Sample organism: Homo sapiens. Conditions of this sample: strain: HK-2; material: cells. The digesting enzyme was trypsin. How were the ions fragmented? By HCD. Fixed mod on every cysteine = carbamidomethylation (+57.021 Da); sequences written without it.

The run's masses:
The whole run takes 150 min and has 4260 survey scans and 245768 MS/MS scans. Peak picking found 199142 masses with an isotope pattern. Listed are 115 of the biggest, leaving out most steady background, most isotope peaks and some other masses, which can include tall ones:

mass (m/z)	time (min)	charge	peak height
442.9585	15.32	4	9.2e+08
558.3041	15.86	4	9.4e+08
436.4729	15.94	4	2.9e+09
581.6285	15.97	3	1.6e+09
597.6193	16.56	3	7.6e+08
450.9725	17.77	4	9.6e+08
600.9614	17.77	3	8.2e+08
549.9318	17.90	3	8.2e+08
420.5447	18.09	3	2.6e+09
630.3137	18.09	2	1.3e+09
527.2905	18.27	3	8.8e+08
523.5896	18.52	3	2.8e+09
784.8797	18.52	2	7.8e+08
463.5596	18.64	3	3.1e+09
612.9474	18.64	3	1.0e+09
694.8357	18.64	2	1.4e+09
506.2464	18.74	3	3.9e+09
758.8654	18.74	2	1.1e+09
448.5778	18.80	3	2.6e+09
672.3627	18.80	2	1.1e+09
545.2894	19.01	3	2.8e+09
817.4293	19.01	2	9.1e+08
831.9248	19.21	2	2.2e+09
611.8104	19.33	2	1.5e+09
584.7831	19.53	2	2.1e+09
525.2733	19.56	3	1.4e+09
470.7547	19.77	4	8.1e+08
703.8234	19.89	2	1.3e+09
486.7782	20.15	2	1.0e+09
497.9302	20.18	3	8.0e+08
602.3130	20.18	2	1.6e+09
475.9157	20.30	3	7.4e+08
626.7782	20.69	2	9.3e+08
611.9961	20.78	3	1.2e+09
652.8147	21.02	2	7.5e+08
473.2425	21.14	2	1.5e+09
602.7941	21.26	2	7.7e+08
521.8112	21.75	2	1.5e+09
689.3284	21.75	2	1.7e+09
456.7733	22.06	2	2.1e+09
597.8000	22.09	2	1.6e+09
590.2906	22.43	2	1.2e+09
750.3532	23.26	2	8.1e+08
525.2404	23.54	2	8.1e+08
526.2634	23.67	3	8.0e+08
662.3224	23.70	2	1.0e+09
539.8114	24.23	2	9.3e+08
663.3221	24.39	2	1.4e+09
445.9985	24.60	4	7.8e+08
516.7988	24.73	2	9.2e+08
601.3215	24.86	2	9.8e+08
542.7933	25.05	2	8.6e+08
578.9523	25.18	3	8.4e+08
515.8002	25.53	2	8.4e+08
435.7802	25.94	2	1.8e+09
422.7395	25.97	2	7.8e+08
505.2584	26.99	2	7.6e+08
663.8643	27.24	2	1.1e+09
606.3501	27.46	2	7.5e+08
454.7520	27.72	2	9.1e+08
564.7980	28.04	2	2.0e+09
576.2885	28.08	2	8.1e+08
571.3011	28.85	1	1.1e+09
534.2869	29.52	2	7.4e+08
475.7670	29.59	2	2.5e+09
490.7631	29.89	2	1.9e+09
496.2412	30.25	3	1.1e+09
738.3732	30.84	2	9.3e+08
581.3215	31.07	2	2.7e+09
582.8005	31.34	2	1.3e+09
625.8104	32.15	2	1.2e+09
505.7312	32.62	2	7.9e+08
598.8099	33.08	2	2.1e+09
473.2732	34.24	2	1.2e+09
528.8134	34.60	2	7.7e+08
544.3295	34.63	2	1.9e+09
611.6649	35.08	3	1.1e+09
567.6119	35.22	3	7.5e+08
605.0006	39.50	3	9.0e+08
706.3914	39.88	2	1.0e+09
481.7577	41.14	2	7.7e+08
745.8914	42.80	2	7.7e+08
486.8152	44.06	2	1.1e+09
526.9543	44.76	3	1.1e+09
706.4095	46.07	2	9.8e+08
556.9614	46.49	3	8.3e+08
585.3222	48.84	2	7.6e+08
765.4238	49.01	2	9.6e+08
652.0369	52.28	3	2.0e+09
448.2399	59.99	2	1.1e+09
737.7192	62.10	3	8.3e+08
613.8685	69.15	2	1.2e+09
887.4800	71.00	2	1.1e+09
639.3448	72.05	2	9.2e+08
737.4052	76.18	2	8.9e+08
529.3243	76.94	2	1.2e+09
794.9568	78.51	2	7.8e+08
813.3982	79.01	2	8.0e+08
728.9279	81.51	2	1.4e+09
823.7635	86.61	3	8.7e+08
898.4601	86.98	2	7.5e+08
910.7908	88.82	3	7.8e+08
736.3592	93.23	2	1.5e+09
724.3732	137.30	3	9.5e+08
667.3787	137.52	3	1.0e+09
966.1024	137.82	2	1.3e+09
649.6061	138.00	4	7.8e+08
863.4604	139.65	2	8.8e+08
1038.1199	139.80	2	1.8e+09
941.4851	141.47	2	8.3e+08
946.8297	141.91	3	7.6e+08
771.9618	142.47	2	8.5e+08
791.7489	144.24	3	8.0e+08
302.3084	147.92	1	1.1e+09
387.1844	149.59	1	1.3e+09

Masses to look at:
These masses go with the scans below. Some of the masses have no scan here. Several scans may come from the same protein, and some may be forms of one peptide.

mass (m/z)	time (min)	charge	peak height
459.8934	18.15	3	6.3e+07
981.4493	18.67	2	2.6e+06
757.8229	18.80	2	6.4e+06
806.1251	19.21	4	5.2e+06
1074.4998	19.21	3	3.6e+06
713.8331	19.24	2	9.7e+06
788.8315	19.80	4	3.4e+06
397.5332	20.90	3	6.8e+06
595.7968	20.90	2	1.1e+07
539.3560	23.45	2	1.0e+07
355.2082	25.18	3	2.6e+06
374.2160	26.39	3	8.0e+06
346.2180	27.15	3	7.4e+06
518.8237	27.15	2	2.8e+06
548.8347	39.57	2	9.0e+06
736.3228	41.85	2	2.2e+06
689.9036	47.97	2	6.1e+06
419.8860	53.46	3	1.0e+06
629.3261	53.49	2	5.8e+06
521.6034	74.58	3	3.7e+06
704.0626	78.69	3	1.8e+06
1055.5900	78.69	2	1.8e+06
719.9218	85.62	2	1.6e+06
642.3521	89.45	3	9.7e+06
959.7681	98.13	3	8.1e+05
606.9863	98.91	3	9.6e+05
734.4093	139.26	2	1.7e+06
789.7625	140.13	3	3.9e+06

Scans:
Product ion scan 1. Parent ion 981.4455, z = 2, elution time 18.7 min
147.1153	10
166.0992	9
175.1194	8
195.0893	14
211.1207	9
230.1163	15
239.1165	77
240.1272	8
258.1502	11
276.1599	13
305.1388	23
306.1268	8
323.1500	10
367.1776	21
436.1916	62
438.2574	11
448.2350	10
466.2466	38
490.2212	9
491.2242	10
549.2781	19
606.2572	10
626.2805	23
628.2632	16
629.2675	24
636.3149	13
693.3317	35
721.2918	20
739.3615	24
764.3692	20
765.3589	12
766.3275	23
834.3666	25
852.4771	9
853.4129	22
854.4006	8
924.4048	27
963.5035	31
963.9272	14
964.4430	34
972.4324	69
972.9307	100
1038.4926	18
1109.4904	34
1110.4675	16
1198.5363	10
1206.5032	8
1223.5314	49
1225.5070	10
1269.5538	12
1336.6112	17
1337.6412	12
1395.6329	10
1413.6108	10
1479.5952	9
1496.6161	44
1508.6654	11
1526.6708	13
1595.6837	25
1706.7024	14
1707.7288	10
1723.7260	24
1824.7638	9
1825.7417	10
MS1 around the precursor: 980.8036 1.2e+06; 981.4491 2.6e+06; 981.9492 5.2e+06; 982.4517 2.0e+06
Matched peaks: 972.9307 [precursor-NH3++], 239.1165 [b2+], 972.4324 [precursor-H2O++], 436.1916 [y3+], 1223.5314 [y11+], 466.2466 [b4+], 693.3317 [y6+], 1109.4904 [y10+], 924.4048 [y8+], 739.3615 [b6+], 626.2805 [b5+], 853.4129 [b7+], 367.1776 [b3+], 764.3692 [y7+], 549.2781 [y4+], 1038.4926 [b9+], 1336.6112 [y12+], 230.1163 [TQ internal], 636.3149 [y5+], 276.1599 [y2+], 1269.5538 [b11+], 258.1502 [y2-H2O+], 147.1153 [y1+], 1413.6108 [b13+], 1198.5363 [b10+], 448.2350 [b4-H2O+], 211.1207 [a2+], 1206.5032 [y11-NH3+]
Sequence: HTQVCINGQCAGSICEK
Confidence: 99%
Alternatives: none in contention
From: Disintegrin and metalloproteinase domain-containing protein 10 (ADAM10, O14672)

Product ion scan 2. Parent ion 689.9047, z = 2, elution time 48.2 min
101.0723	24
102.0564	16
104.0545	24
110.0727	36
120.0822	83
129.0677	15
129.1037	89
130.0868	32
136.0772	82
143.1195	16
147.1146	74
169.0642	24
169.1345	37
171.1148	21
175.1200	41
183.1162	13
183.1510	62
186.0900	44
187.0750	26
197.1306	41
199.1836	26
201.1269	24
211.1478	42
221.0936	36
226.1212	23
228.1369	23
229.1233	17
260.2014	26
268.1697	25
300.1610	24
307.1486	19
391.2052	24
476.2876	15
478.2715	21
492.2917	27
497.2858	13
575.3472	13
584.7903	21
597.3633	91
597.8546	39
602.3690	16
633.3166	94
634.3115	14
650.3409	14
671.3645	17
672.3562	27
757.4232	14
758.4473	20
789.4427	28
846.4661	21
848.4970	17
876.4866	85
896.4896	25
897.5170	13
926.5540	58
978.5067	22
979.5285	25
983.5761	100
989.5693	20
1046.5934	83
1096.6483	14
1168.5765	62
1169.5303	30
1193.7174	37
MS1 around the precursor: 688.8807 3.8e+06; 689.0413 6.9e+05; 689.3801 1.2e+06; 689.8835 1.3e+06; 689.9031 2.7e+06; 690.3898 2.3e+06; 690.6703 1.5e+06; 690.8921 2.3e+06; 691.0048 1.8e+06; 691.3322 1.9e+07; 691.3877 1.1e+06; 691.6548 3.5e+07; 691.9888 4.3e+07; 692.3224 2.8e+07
Matched peaks: 983.5761 [y10+], 597.3633 [y12++], 926.5540 [y9+], 186.0900 [b2+], 175.1200 [y1+], 1193.7174 [y12+], 492.2917 [y10++], 268.1697 [PLG internal], 101.0723 [Imm-Q], 169.0642 [b2-NH3+], 226.1212 [GPA internal], 228.1369 [AGV internal], 602.3690 [y5+]
Sequence: GQPLGPAGVQVSLR
Confidence: 99%
Alternatives: none in contention
From: BOS complex subunit NOMO2 (NOMO2, Q5JPE7) (or a close relative)

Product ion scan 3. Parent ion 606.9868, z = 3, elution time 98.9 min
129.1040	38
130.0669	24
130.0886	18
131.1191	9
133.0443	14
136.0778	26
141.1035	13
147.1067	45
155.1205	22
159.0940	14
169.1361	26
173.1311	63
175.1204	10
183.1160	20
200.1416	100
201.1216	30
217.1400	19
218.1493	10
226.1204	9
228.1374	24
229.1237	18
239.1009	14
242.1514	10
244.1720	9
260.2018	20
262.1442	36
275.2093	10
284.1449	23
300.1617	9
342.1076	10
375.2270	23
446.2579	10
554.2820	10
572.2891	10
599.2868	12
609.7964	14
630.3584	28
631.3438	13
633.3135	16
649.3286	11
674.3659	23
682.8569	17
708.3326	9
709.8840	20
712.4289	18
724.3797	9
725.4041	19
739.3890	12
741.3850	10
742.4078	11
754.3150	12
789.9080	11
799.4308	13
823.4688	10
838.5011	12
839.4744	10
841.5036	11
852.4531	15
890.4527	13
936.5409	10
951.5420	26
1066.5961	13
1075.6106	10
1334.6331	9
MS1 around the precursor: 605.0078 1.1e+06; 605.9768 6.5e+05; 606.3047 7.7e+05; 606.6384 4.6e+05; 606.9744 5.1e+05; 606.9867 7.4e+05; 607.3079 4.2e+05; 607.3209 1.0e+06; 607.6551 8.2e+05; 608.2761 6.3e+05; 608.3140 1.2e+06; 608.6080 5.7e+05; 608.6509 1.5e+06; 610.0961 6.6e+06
Matched peaks: no assignments
Sequence: no confident match

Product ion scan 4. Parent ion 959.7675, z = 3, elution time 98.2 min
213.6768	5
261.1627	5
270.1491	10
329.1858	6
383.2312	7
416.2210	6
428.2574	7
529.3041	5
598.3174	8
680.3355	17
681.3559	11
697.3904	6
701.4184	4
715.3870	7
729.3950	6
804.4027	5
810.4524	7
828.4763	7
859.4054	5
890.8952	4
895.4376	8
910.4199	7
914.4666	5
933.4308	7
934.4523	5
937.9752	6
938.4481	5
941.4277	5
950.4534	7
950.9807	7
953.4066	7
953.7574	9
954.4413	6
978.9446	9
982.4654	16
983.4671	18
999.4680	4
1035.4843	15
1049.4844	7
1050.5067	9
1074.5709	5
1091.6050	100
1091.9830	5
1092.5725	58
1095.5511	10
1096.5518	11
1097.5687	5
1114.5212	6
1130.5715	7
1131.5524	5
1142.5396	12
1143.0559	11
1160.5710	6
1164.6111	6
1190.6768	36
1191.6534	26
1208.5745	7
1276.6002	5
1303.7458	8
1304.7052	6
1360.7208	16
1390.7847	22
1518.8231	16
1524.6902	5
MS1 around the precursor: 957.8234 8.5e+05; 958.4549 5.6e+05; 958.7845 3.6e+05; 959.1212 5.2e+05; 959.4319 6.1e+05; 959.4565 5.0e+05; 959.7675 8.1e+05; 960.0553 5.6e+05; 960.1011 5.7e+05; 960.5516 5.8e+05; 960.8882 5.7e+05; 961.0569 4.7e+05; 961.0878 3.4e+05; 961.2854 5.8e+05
Matched peaks: 1035.4843 [y15++], 1142.5396 [y17++], 953.7574 [precursor-NH3+++], 978.9446 [y14++], 953.4066 [precursor-H2O+++], 933.4308 [y6+], 910.4199 [y13++], 804.4027 [y5+]
Sequence: EGDCMTIIHREDEDEIEWWWAR via the M+1 peak
Confidence: 90%
Alternatives: none in contention
From: Apoptosis-stimulating of p53 protein 2 (TP53BP2, Q13625)

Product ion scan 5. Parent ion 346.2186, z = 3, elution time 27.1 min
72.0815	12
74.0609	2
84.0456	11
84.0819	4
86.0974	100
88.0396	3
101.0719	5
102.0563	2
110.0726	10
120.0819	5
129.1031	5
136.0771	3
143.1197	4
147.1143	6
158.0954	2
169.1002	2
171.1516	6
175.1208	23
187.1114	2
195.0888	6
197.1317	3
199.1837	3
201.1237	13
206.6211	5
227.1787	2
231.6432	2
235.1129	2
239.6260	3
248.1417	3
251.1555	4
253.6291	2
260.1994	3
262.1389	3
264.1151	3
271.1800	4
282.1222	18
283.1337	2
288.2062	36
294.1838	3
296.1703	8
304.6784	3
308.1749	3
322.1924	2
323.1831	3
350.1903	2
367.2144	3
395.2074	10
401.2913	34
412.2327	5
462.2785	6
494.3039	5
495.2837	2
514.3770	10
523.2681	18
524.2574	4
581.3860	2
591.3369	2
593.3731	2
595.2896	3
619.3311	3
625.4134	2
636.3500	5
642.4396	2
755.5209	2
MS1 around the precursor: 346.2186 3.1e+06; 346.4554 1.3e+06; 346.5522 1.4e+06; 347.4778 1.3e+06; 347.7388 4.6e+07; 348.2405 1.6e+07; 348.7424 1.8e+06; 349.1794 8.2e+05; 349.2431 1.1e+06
Matched peaks: 86.0974 [Imm-L/I], 288.2062 [y2+], 401.2913 [y3+], 175.1208 [y1+], 523.2681 [b4+], 84.0456 [Imm-E-H2O], 395.2074 [b3+], 110.0726 [Imm-H], 514.3770 [y4+], 101.0719 [Imm-Q], 636.3500 [b5+], 271.1800 [y2-NH3+], 84.0819 [Imm-K-NH3], 619.3311 [b5-NH3+], 367.2144 [a3+], 199.1837 [LL-CO internal], 262.1389 [b4++], 642.4396 [y5+], 625.4134 [y5-NH3+], 227.1787 [LL internal], 158.0954 [y1-NH3+], 102.0563 [Imm-E]
Sequence: HEKQLLLR
Confidence: 99%
Alternatives: none in contention
From: MICAL-like protein 2 (MICALL2, Q8IY33)

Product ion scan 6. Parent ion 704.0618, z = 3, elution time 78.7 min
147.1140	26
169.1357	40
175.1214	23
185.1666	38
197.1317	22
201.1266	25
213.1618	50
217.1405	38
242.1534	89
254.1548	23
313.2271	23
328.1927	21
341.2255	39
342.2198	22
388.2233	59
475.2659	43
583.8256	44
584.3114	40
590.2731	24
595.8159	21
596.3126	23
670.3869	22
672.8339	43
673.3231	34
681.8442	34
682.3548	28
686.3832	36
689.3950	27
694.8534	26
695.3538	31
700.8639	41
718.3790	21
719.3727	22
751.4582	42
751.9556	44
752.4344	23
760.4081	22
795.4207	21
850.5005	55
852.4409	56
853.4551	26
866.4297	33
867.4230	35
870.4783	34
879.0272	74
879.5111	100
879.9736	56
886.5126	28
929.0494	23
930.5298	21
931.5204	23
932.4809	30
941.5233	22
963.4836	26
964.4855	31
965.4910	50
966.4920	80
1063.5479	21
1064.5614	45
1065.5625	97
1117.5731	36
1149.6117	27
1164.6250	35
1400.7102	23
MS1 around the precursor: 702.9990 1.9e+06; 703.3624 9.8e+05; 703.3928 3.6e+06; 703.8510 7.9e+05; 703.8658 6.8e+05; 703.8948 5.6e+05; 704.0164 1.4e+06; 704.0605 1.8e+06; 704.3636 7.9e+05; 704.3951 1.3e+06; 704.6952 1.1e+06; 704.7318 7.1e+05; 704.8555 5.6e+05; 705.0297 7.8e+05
Matched peaks: 388.2233 [y4+], 213.1618 [b2+], 700.8639 [y14++], 185.1666 [a2+], 1117.5731 [y11+], 932.4809 [y9+], 689.3950 [y7+], 147.1140 [y1+], 1400.7102 [y14+]
Sequence: VLLSPSIPSVGQDQTLSPGSK
Confidence: 90%
Alternatives: none in contention
From: Apoptosis-stimulating of p53 protein 2 (TP53BP2, Q13625)

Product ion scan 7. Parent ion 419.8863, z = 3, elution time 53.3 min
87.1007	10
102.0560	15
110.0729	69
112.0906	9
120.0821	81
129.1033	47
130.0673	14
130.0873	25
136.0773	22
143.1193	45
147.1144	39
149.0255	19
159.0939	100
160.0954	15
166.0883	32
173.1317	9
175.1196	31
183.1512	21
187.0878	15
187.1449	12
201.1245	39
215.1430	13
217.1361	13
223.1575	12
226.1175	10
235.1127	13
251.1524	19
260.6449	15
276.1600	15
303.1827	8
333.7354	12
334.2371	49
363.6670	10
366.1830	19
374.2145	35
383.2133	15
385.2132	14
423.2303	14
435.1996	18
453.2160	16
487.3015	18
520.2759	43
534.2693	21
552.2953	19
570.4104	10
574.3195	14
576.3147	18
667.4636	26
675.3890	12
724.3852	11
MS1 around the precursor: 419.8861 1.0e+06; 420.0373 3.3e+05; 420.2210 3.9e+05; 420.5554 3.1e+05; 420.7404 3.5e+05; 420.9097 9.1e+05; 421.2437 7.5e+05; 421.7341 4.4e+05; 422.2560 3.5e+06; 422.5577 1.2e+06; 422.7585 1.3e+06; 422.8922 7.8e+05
Matched peaks: 159.0939 [Imm-W], 120.0821 [Imm-F], 110.0729 [Imm-H], 129.1033 [y1-H2O+], 520.2759 [y4+], 147.1144 [y1+], 130.0873 [y1-NH3+], 534.2693 [b5-H2O+], 366.1830 [b3+], 251.1524 [b2+], 435.1996 [b4-H2O+], 453.2160 [b4+], 276.1600 [y2+], 383.2133 [VWP internal], 102.0560 [Imm-E], 160.0954 [Imm-W M+1], 260.6449 [y4++], 423.2303 [y3+], 130.0673 [y2-NH3++], 223.1575 [a2+]
Sequence: HIDSVWPFEK
Confidence: 99%
Alternatives: none in contention
From: Synaptic vesicle membrane protein VAT-1 homolog (VAT1, Q99536)

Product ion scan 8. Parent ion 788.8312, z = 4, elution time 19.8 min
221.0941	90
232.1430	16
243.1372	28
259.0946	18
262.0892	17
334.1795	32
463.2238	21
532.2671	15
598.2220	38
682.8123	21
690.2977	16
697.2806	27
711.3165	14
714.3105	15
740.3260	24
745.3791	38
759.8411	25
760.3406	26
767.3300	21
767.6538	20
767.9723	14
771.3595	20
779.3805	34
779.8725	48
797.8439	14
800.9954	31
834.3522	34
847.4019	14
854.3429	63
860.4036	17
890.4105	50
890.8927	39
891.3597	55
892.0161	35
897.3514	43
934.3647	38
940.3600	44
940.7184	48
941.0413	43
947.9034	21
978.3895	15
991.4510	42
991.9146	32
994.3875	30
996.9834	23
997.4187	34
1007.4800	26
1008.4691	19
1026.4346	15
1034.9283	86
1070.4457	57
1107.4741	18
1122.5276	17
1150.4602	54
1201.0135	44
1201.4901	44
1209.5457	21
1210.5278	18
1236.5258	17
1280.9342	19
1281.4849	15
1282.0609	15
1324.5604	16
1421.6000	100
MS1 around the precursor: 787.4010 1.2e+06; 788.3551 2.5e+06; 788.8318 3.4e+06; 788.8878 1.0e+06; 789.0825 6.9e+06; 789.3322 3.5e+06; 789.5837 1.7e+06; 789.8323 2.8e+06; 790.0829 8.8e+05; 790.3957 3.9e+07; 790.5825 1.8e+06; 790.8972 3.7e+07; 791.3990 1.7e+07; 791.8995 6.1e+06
Matched peaks: 221.0941 [b2+], 1034.9283 [y17++], 854.3429 [y21+++], 1070.4457 [y18++], 1150.4602 [y19++], 890.4105 [y14++], 1201.0135 [y20++], 940.3600 [y23+++], 897.3514 [y22+++], 598.2220 [y4+], 834.3522 [y6+], 334.1795 [b3+], 800.9954 [y20+++], 994.3875 [y7+], 697.2806 [y5+], 740.3260 [y11++], 463.2238 [b4+], 682.8123 [y10++], 947.9034 [y15++], 767.3300 [y19+++], 1107.4741 [y8+], 1236.5258 [y9+], 690.2977 [y17+++], 1026.4346 [y17-NH3++], 797.8439 [y12++]
Sequence: YGLEECTCASSDGKDDKELCHVCCMK
Confidence: 99%
Alternatives: none in contention
From: Disintegrin and metalloproteinase domain-containing protein 10 (ADAM10, O14672)

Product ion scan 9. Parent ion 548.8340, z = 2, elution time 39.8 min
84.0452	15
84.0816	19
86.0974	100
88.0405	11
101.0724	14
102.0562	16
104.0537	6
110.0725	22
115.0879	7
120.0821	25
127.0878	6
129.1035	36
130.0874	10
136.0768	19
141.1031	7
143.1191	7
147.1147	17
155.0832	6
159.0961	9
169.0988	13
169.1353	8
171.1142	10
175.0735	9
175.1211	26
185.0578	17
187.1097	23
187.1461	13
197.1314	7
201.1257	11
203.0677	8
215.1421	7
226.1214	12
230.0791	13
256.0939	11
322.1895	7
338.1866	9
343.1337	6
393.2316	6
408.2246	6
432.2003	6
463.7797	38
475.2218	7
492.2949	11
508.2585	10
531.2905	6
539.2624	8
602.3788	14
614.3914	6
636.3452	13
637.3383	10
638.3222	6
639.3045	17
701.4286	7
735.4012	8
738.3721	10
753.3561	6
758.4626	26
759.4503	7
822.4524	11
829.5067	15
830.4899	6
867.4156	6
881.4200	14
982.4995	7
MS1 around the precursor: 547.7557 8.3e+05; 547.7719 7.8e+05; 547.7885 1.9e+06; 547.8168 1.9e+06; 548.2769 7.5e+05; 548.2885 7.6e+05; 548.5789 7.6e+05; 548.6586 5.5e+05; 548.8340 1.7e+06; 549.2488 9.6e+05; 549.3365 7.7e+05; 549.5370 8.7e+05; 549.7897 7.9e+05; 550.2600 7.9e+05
Relative to scan 2, this peptide measures about 282.14 Da lighter. The peaks in common include that scan's y1+, y5+ and y10++. Shifted by that mass: that scan's y10+ to 701.4286 (y6+ here).
Matched peaks: 86.0974 [Imm-L/I], 463.7797 [y9++], 758.4626 [y7+], 175.1211 [y1+], 84.0452 [Imm-Q-NH3], 829.5067 [y8+], 602.3788 [y5+], 101.0724 [Imm-Q], 226.1214 [GPA internal], 492.2949 [y10++], 171.1142 [b2+], 143.1191 [a2+], 701.4286 [y6+]
Sequence: LGPAGVQVSLR
Confidence: 99%
Alternatives: none in contention
From: BOS complex subunit NOMO2 (NOMO2, Q5JPE7) (or a close relative)

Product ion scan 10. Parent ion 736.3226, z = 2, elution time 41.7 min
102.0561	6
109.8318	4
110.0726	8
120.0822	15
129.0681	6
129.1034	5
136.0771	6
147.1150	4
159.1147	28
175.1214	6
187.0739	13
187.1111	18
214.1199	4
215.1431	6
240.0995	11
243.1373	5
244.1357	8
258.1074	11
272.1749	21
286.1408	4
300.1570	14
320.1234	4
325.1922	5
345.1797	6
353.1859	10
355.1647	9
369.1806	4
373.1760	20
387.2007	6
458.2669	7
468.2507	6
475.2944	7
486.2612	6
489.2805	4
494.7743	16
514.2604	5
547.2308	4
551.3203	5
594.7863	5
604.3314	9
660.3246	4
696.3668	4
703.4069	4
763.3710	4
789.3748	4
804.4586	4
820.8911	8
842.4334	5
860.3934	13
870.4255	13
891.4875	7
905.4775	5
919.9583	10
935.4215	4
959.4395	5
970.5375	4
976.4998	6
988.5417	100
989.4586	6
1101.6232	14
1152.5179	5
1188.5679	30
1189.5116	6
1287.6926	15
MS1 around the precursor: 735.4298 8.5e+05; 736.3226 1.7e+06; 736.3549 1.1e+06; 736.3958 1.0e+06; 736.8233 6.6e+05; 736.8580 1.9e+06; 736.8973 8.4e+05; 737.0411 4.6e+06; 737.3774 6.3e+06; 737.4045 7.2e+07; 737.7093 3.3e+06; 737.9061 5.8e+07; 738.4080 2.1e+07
Matched peaks: 120.0822 [Imm-F], 860.3934 [y7+], 387.2007 [y3+], 136.0771 [Imm-Y], 989.4586 [y8+], 102.0561 [Imm-E], 175.1214 [y1+], 1152.5179 [y9+], 789.3748 [y6+], 320.1234 [b3+], 547.2308 [y4+], 660.3246 [y5+]
Sequence: DGFYEAELCPDR
Confidence: 90%
Alternatives: none in contention
From: Transcription factor p65 (RELA, Q04206)

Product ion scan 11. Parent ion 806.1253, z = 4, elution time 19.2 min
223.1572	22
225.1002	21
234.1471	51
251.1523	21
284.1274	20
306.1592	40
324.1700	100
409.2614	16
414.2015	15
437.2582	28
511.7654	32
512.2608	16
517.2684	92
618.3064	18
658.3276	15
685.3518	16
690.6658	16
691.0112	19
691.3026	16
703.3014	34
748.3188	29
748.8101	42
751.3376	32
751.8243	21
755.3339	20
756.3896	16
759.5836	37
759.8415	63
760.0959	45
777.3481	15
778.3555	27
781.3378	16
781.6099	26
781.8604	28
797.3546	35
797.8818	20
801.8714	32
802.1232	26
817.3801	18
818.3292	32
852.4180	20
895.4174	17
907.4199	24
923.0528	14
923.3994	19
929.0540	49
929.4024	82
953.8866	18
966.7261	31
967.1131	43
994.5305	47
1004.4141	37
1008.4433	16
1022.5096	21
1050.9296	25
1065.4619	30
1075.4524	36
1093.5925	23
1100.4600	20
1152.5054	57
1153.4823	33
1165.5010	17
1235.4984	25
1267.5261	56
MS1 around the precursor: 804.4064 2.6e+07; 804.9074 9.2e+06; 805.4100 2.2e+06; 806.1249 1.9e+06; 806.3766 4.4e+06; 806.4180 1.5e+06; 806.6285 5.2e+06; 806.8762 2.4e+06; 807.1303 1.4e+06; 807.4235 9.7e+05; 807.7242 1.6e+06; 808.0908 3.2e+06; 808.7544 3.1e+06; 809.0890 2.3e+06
Matched peaks: 324.1700 [b3+], 517.2684 [y5+], 1152.5054 [y11+], 1267.5261 [y12+], 234.1471 [y2+], 929.0540 [y26+++], 306.1592 [b3-H2O+], 511.7654 [b9++], 801.8714 [precursor-NH3++++], 1065.4619 [y10+], 437.2582 [b4+], 778.3555 [y7+], 802.1232 [precursor-NH3++++ M+1], 1050.9296 [y20++], 1022.5096 [b9+], 852.4180 [b16-NH3++], 1100.4600 [y21++], 284.1274 [PGE internal], 618.3064 [y6+], 953.8866 [y18++], 690.6658 [b19+++], 1008.4433 [y9+], 756.3896 [b7+], 409.2614 [a4+], 658.3276 [b12++]
Sequence: VSHITFAHEVGHNFGSPHDSGTECTPGESK
Confidence: 90%
Alternatives: none in contention
From: Disintegrin and metalloproteinase domain-containing protein 10 (ADAM10, O14672)

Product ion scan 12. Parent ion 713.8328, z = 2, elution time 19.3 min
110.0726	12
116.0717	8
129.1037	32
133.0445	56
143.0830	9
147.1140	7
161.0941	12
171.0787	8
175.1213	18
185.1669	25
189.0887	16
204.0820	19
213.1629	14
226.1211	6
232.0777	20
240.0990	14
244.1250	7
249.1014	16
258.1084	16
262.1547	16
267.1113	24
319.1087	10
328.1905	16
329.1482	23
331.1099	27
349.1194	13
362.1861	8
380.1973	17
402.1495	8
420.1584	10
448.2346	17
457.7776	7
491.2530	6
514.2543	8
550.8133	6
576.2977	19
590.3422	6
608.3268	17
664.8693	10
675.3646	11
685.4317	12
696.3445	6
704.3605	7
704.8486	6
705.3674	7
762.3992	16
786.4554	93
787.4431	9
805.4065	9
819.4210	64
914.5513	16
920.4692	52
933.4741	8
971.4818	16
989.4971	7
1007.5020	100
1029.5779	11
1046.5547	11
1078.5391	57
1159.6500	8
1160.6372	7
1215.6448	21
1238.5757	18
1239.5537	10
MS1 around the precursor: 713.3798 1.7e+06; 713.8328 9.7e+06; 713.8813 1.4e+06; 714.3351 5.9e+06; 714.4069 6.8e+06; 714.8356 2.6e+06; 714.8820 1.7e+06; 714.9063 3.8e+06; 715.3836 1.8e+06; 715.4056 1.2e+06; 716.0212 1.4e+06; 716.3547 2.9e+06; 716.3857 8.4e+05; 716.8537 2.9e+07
Matched peaks: 1007.5020 [y9+], 819.4210 [y7+], 1078.5391 [y10+], 133.0445 [Imm-C(cam)], 920.4692 [y8+], 331.1099 [b3-H2O+], 232.0777 [CA internal], 204.0820 [CA-CO internal], 576.2977 [y4+], 175.1213 [y1+], 1238.5757 [y11+], 448.2346 [y3+], 189.0887 [b2+], 262.1547 [y2+], 762.3992 [y6+], 349.1194 [b3+], 161.0941 [a2+], 675.3646 [y5+], 420.1584 [b4+], 319.1087 [CAS internal], 402.1495 [b4-H2O+], 171.0787 [b2-H2O+], 989.4971 [y9-H2O+]
Sequence: STCASTGSVQWSR
Confidence: 99%
Alternatives: none in contention
From: Disintegrin and metalloproteinase domain-containing protein 10 (ADAM10, O14672)

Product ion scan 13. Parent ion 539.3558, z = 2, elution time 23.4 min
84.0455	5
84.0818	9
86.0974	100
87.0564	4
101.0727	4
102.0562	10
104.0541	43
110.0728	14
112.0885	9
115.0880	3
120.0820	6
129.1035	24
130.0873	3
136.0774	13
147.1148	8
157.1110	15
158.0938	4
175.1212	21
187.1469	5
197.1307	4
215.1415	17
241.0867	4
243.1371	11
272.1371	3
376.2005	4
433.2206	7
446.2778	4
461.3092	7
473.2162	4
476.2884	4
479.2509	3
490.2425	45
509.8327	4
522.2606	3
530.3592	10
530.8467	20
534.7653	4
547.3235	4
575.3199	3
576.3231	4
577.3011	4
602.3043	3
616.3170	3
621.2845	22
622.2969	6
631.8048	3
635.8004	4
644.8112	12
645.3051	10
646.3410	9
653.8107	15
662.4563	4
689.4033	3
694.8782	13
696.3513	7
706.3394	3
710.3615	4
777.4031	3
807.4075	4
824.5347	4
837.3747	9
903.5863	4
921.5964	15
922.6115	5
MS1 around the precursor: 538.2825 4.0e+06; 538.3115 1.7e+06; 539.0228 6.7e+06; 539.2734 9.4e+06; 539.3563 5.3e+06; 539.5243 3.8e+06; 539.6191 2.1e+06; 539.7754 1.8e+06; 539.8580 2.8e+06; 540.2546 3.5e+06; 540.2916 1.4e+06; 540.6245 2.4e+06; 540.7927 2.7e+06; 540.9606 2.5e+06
Matched peaks: no assignments
Sequence: unknown

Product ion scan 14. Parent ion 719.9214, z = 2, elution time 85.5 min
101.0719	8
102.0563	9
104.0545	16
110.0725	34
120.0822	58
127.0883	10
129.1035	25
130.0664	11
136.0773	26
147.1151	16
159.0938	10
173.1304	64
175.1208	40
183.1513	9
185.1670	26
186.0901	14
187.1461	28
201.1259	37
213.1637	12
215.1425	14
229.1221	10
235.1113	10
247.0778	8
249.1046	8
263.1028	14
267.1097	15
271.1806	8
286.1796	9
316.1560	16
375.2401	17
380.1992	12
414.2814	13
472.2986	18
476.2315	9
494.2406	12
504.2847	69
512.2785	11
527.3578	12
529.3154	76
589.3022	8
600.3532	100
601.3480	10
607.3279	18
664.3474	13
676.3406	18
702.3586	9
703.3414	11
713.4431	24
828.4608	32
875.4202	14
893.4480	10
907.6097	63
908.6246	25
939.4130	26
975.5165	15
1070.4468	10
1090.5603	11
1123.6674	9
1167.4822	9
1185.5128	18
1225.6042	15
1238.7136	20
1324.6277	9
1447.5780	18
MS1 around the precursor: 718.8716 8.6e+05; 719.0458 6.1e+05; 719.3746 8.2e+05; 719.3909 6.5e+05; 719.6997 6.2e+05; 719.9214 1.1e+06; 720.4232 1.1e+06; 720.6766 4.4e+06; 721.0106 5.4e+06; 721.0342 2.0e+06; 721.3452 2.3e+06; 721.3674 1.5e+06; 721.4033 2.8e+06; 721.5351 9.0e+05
Matched peaks: 173.1304 [a2+], 907.6097 [y9+], 201.1259 [b2+], 129.1035 [y1-H2O+], 1238.7136 [y12+], 147.1151 [y1+], 316.1560 [b3+], 414.2814 [y4+], 527.3578 [y5+], 102.0563 [Imm-E], 1123.6674 [y11+]
Sequence: SIDSEPALVLGPLK
Confidence: 75%
Alternatives: none in contention
From: BOS complex subunit NOMO2 (NOMO2, Q5JPE7) (or a close relative), if the peptide is right

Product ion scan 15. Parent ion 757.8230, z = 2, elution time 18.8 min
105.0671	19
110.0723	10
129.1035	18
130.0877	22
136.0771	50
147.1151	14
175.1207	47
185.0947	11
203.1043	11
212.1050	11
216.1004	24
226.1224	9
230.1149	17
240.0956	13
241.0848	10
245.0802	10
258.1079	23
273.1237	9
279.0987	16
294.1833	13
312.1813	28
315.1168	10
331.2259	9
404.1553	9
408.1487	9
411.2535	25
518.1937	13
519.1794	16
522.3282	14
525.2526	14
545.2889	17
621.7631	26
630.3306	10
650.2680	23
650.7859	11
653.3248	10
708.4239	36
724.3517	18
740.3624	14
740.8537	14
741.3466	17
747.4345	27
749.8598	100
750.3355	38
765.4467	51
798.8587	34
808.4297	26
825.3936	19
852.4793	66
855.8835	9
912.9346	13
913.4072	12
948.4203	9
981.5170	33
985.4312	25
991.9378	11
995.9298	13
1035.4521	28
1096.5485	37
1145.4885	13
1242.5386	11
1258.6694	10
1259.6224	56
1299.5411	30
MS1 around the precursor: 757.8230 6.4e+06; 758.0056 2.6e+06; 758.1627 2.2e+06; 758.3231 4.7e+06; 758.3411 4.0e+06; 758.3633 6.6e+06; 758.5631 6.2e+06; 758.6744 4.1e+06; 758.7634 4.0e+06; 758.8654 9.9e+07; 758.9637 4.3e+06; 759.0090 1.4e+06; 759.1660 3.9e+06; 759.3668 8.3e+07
Matched peaks: 1299.5411 [y11+], 621.7631 [y10++], 985.4312 [y8+], 216.1004 [b2+], 650.2680 [y11++], 130.0877 [y1-NH3+], 825.3936 [y7+], 724.3517 [y6+], 129.1035 [y1-H2O+], 525.2526 [y4+], 147.1151 [y1+], 294.1833 [y2+], 1242.5386 [y10+], 653.3248 [y5+], 273.1237 [b3+]
Sequence: SQGPCCTAQCAFK
Confidence: 99%
Alternatives: none in contention
From: Disintegrin and metalloproteinase domain-containing protein 10 (ADAM10, O14672)

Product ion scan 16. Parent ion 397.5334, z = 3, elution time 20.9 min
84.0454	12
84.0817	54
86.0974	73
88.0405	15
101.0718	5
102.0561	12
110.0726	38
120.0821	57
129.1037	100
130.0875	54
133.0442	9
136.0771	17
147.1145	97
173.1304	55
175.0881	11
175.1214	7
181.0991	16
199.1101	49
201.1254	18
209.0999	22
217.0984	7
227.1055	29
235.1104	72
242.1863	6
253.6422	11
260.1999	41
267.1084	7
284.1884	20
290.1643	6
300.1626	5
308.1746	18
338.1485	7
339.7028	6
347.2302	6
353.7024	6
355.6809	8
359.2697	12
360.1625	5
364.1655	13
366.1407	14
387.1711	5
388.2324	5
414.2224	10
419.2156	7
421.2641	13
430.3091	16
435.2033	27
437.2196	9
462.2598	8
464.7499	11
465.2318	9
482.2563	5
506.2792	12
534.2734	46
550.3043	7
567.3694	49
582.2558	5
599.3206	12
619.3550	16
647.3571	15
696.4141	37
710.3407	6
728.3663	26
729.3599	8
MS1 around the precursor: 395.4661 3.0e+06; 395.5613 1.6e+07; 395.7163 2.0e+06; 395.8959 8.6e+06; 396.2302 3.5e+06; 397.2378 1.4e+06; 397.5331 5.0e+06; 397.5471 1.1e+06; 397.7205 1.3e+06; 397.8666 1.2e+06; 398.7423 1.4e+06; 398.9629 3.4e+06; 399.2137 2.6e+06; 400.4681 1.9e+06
Matched peaks: 129.1037 [y1-H2O+], 147.1145 [y1+], 86.0974 [Imm-L/I], 235.1104 [a2+], 120.0821 [Imm-F], 130.0875 [y1-NH3+], 84.0817 [Imm-K-NH3], 260.1999 [y2+], 110.0726 [Imm-H], 728.3663 [y6+], 88.0405 [a1+], 84.0454 [Imm-E-H2O], 102.0561 [Imm-E], 599.3206 [y5+], 464.7499 [y8++], 414.2224 [y7++], 462.2598 [y4+], 355.6809 [y6-H2O++], 347.2302 [y3+], 300.1626 [y5++]
Sequence: DFTVEHDSLK
Confidence: 99%
Alternatives: none in contention
From: BOS complex subunit NOMO2 (NOMO2, Q5JPE7) (or a close relative)

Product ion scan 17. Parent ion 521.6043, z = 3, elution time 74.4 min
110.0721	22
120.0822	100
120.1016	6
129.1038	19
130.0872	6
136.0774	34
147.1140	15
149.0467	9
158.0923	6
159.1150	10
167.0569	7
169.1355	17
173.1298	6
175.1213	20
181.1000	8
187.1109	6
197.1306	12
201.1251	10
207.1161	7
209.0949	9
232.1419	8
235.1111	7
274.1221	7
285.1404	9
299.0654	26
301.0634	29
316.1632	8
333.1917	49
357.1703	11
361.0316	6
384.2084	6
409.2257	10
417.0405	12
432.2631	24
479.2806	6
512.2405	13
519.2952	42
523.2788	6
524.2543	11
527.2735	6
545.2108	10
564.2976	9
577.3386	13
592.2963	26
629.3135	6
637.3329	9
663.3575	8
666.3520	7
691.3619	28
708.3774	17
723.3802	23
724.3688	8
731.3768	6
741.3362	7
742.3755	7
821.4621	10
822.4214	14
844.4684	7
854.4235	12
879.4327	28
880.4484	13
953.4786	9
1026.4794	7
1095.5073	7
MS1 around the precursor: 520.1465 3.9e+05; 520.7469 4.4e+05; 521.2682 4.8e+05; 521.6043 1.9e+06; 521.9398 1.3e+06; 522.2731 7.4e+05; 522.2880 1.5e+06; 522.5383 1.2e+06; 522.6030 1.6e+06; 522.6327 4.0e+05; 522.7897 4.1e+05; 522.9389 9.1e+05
Matched peaks: 120.0822 [Imm-F], 333.1917 [y3+], 519.2952 [y5+], 691.3619 [b6-H2O+], 879.4327 [b8-H2O+], 592.2963 [b5-H2O+], 432.2631 [y4+], 723.3802 [y7+], 110.0721 [Imm-H], 175.1213 [y1+], 708.3774 [y13-H2O++], 169.1355 [PV-CO internal], 854.4235 [y8+], 197.1306 [PV internal], 159.1150 [SV-CO internal], 201.1251 [VT internal], 209.0949 [b2-H2O+], 953.4786 [y9+], 232.1419 [y2+], 316.1632 [y3-NH3+], 1026.4794 [b9-H2O+], 666.3520 [y6+], 207.1161 [FS-CO internal], 235.1111 [FS internal], 187.1109 [SV internal], 384.2084 [VFH internal], 158.0923 [y1-NH3+], 173.1298 [VT-CO internal]
Sequence: EPVFHVMGFSVTGR
Confidence: 99%
Alternatives: none in contention
From: BOS complex subunit NOMO2 (NOMO2, Q5JPE7) (or a close relative)

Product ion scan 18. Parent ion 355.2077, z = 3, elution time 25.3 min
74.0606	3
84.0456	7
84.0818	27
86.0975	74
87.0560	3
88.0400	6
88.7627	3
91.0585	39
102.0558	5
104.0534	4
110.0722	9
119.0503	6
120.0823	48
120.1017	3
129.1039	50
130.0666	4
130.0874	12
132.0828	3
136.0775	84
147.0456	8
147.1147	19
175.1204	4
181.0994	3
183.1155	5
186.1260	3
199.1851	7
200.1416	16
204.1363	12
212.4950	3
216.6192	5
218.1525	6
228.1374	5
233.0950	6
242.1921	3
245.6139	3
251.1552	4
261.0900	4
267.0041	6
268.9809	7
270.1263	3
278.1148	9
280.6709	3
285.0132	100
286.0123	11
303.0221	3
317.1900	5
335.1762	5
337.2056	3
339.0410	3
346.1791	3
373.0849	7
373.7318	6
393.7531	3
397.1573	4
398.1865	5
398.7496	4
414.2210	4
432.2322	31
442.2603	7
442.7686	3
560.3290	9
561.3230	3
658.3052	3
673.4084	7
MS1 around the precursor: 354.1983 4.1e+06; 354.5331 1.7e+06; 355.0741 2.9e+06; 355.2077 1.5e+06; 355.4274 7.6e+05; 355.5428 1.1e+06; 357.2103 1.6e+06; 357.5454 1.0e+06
Matched peaks: 136.0775 [Imm-Y], 86.0975 [Imm-L/I], 129.1039 [y1-H2O+], 432.2322 [y4+], 84.0818 [Imm-K-NH3], 147.1147 [y1+], 130.0874 [y1-NH3+], 204.1363 [y2+], 278.1148 [b2+], 560.3290 [y5+], 673.4084 [y6+], 442.2603 [y8-NH3++], 216.6192 [y4++], 335.1762 [y3+], 414.2210 [y4-H2O+], 261.0900 [b2-NH3+], 104.0534 [Imm-M], 186.1260 [y2-H2O+], 393.7531 [y7++], 280.6709 [y5++], 87.0560 [Imm-N], 74.0606 [y1++], 337.2056 [y6++]
Sequence: YNLLKPMGK
Confidence: 99%
Alternatives: none in contention
From: Synaptic vesicle membrane protein VAT-1 homolog (VAT1, Q99536)

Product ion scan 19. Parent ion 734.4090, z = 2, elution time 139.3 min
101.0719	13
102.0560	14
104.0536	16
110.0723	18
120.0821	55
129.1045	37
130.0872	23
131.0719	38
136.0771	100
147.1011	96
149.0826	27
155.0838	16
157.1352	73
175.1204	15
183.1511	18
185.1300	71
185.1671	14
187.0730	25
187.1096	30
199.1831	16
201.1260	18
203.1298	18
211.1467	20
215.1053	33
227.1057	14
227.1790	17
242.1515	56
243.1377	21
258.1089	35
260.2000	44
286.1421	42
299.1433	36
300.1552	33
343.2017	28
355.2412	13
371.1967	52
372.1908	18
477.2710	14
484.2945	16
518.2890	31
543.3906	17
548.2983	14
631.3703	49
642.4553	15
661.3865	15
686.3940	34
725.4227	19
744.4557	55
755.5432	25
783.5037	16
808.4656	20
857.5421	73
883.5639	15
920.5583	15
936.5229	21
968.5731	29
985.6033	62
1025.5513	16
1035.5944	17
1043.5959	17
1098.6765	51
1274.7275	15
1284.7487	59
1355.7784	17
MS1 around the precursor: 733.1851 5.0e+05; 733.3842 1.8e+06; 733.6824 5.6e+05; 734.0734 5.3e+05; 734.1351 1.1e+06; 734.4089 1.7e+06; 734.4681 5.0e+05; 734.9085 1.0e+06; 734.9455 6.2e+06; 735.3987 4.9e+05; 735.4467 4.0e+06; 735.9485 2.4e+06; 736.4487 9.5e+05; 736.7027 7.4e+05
Matched peaks: 120.0821 [Imm-F], 286.1421 [b3+], 129.1045 [y1-H2O+], 215.1053 [b2+], 187.1096 [a2+], 130.0872 [y1-NH3+], 936.5229 [y9+], 808.4656 [y8+], 1035.5944 [y10+], 661.3865 [y7+], 477.2710 [y5+], 548.2983 [y6+], 101.0719 [Imm-Q]
Sequence: DVAFVQFLASVSGK
Confidence: 95%
Alternatives: none in contention
From: BOS complex subunit NOMO2 (NOMO2, Q5JPE7) (or a close relative)

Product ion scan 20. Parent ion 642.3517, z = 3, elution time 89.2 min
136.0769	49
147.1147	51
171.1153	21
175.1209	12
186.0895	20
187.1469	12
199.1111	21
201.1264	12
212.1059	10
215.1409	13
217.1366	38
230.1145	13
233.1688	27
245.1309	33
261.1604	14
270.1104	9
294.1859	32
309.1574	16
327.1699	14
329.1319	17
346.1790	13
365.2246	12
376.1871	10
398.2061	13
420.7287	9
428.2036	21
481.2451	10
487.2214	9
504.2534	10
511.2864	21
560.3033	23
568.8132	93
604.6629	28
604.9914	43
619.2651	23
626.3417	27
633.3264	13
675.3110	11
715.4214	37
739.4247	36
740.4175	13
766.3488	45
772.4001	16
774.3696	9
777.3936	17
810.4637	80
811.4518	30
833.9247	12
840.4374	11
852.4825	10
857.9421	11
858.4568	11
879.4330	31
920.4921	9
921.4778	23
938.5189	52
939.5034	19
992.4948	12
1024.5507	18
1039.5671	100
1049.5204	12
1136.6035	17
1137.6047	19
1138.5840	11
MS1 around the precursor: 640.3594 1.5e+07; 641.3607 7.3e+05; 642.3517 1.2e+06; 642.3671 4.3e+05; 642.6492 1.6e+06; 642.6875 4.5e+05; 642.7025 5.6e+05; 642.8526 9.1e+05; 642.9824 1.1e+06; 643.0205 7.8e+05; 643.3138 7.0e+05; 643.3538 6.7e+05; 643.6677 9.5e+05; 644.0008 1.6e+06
Matched peaks: 147.1147 [y1+], 136.0769 [Imm-Y], 715.4214 [y6+], 1024.5507 [y9+], 857.9421 [y15++], 675.3110 [b6+], 852.4825 [y7+]
Sequence: LPGDYEILATHPTWALK
Confidence: 55%
Alternatives: none in contention
From: BOS complex subunit NOMO2 (NOMO2, Q5JPE7) (or a close relative), if the peptide is right

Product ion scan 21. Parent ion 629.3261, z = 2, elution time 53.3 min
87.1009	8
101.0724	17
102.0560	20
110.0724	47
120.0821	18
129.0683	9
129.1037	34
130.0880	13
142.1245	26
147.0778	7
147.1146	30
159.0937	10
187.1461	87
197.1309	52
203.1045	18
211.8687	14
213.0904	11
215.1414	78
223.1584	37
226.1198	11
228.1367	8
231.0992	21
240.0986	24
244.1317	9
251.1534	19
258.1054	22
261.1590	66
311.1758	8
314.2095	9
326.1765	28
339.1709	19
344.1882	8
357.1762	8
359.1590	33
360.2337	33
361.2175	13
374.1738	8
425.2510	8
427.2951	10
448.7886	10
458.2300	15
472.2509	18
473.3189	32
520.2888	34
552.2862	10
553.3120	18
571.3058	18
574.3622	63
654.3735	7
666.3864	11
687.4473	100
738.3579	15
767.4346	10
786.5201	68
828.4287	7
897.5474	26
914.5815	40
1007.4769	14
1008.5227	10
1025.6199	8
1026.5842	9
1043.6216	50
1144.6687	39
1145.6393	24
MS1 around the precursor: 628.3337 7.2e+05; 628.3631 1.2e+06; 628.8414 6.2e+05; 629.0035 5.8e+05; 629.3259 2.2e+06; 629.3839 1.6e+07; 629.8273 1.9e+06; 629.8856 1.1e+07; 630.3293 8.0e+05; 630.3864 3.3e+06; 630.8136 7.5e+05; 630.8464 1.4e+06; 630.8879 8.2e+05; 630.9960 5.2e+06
Matched peaks: 110.0724 [Imm-H], 223.1584 [a2+], 520.2888 [y4+], 129.1037 [y1-H2O+], 147.1146 [y1+], 102.0560 [Imm-E], 251.1534 [b2+], 120.0821 [Imm-F], 738.3579 [b6+], 1007.4769 [y8+], 130.0880 [y1-NH3+], 159.0937 [Imm-W], 552.2862 [b5+]
Sequence: HIDSVWPFEK
Confidence: 45%
Alternatives: none in contention
From: Synaptic vesicle membrane protein VAT-1 homolog (VAT1, Q99536), if the peptide is right

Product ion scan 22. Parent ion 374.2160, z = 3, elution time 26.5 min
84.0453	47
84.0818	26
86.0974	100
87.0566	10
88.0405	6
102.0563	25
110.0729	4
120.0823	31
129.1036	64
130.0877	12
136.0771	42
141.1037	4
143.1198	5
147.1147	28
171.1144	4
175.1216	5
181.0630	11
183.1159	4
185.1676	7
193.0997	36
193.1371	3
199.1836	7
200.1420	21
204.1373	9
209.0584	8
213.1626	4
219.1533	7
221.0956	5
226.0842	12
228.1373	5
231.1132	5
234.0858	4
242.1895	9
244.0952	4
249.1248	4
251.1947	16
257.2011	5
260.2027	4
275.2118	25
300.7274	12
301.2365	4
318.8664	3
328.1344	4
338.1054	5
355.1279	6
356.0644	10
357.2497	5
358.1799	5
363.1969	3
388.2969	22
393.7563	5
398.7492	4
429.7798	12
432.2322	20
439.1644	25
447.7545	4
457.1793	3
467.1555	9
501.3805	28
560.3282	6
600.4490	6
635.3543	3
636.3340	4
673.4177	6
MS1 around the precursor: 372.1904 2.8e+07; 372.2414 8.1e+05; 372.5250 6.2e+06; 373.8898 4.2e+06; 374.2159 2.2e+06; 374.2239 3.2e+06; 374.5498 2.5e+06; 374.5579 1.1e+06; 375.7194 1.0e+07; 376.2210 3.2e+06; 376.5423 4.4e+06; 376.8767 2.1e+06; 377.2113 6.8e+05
Against scan 18, the neutral mass is about 57.02 Da heavier. The peaks in common include scan 18's y1+, y2+, y4+, y5+, y6+ and y7++.
Matched peaks: 86.0974 [Imm-L/I], 129.1036 [y1-H2O+], 136.0771 [Imm-Y], 193.0997 [a2+], 147.1147 [y1+], 84.0818 [Imm-K-NH3], 432.2322 [y4+], 130.0877 [y1-NH3+], 87.0566 [Imm-N], 204.1373 [y2+], 560.3282 [y5+], 673.4177 [y6+], 221.0956 [b2+], 393.7563 [y7++]
Sequence: GYNLLKPMGK
Confidence: 99%
Alternatives: none in contention
From: Synaptic vesicle membrane protein VAT-1 homolog (VAT1, Q99536)

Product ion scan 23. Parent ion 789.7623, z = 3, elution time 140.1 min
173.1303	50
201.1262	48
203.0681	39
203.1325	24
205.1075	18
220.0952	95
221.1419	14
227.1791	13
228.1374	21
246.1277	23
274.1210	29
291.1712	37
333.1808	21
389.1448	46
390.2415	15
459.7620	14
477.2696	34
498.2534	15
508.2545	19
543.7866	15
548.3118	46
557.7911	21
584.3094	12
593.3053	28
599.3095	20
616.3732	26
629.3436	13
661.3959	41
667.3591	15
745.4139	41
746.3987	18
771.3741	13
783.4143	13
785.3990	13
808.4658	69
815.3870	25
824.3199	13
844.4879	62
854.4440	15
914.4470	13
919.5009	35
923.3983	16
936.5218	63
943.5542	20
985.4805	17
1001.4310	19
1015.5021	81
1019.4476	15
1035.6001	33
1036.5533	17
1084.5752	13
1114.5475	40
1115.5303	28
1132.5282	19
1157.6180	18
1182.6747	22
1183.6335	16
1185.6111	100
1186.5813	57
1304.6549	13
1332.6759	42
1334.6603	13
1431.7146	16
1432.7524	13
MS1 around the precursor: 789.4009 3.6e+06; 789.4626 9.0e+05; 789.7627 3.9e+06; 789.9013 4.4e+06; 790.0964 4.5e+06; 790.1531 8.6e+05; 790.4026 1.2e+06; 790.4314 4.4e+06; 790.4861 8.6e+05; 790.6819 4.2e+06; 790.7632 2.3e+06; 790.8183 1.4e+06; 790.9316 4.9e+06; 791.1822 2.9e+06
Relative to scan 19, this peptide measures about 899.46 Da heavier. Shared peaks include that scan's y5+, y6+, y7+, y8+, y9+ and y10+. Moved by the same mass: scan 19's b3+ to 1185.6111 (b11+ here).
Matched peaks: 1185.6111 [b11+], 1015.5021 [b9+], 808.4658 [y8+], 936.5218 [y9+], 173.1303 [a2+], 201.1262 [b2+], 548.3118 [y6+], 1332.6759 [b12+], 661.3959 [y7+], 291.1712 [y3+], 919.5009 [y9-NH3+], 477.2696 [y5+], 1035.6001 [y10+], 593.3053 [b11++], 1182.6747 [y11+], 557.7911 [b10++], 228.1374 [VQ internal], 508.2545 [b9++], 1157.6180 [a11+], 390.2415 [y4+], 459.7620 [y9-H2O++], 584.3094 [b11-H2O++]
Sequence: TVTDRPVMDVAFVQFLASVSGK
Confidence: 99%
Alternatives: none in contention
From: BOS complex subunit NOMO2 (NOMO2, Q5JPE7) (or a close relative)

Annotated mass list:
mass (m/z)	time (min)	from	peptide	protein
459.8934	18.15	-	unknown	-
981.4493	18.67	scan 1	HTQVCINGQCAGSICEK	ADAM10
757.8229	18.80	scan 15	SQGPCCTAQCAFK	ADAM10
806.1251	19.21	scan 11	VSHITFAHEVGHNFGSPHDSGTECTPGESK	ADAM10
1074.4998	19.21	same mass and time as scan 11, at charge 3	VSHITFAHEVGHNFGSPHDSGTECTPGESK	ADAM10
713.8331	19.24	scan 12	STCASTGSVQWSR	ADAM10
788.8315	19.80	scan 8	YGLEECTCASSDGKDDKELCHVCCMK	ADAM10
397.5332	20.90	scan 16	DFTVEHDSLK	NOMO2 (or a close relative)
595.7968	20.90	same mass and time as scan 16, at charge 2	DFTVEHDSLK	NOMO2 (or a close relative)
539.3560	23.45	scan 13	unknown	-
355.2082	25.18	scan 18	YNLLKPMGK	VAT1
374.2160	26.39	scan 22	GYNLLKPMGK	VAT1
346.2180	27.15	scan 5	HEKQLLLR	MICALL2
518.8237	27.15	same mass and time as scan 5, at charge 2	HEKQLLLR	MICALL2
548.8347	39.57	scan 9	LGPAGVQVSLR	NOMO2 (or a close relative)
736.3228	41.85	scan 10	DGFYEAELCPDR	RELA
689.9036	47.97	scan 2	GQPLGPAGVQVSLR	NOMO2 (or a close relative)
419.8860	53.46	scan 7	HIDSVWPFEK	VAT1
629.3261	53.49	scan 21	HIDSVWPFEK (only a guess)	VAT1, if the peptide is right
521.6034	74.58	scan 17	EPVFHVMGFSVTGR	NOMO2 (or a close relative)
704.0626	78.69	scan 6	VLLSPSIPSVGQDQTLSPGSK	TP53BP2
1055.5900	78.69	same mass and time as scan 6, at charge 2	VLLSPSIPSVGQDQTLSPGSK	TP53BP2
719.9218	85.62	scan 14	SIDSEPALVLGPLK (uncertain)	NOMO2 (or a close relative), if the peptide is right
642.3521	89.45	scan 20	LPGDYEILATHPTWALK (uncertain)	NOMO2 (or a close relative), if the peptide is right
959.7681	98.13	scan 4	EGDCMTIIHREDEDEIEWWWAR via the M+1 peak	TP53BP2
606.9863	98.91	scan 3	unknown	-
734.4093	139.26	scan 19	DVAFVQFLASVSGK	NOMO2 (or a close relative)
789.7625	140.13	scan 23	TVTDRPVMDVAFVQFLASVSGK	NOMO2 (or a close relative)

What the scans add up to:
- Scans 1, 8, 11, 12 and 15: 5 peptides of Disintegrin and metalloproteinase domain-containing protein 10 (ADAM10, O14672). These scans cover residues 376-405, 506-518, 558-600 and 605-617 of its 748 residues.
- Scans 2, 9, 16, 17, 19 and 23: 6 peptides of BOS complex subunit NOMO2 (NOMO2, Q5JPE7). These scans cover residues 139-152, 310-319, 321-334 and 487-508 of its 1267 residues. Each could also come from a close relative. Scans 14 and 20 may belong here too.
- Scans 4 and 6: 2 peptides of Apoptosis-stimulating of p53 protein 2 (TP53BP2, Q13625). These scans cover residues 553-573 and 1080-1101 of its 1128 residues.
- Scans 7, 18 and 22: 3 peptides of Synaptic vesicle membrane protein VAT-1 homolog (VAT1, Q99536). These scans cover residues 272-281 and 357-366 of its 393 residues. Scan 21 may belong here too.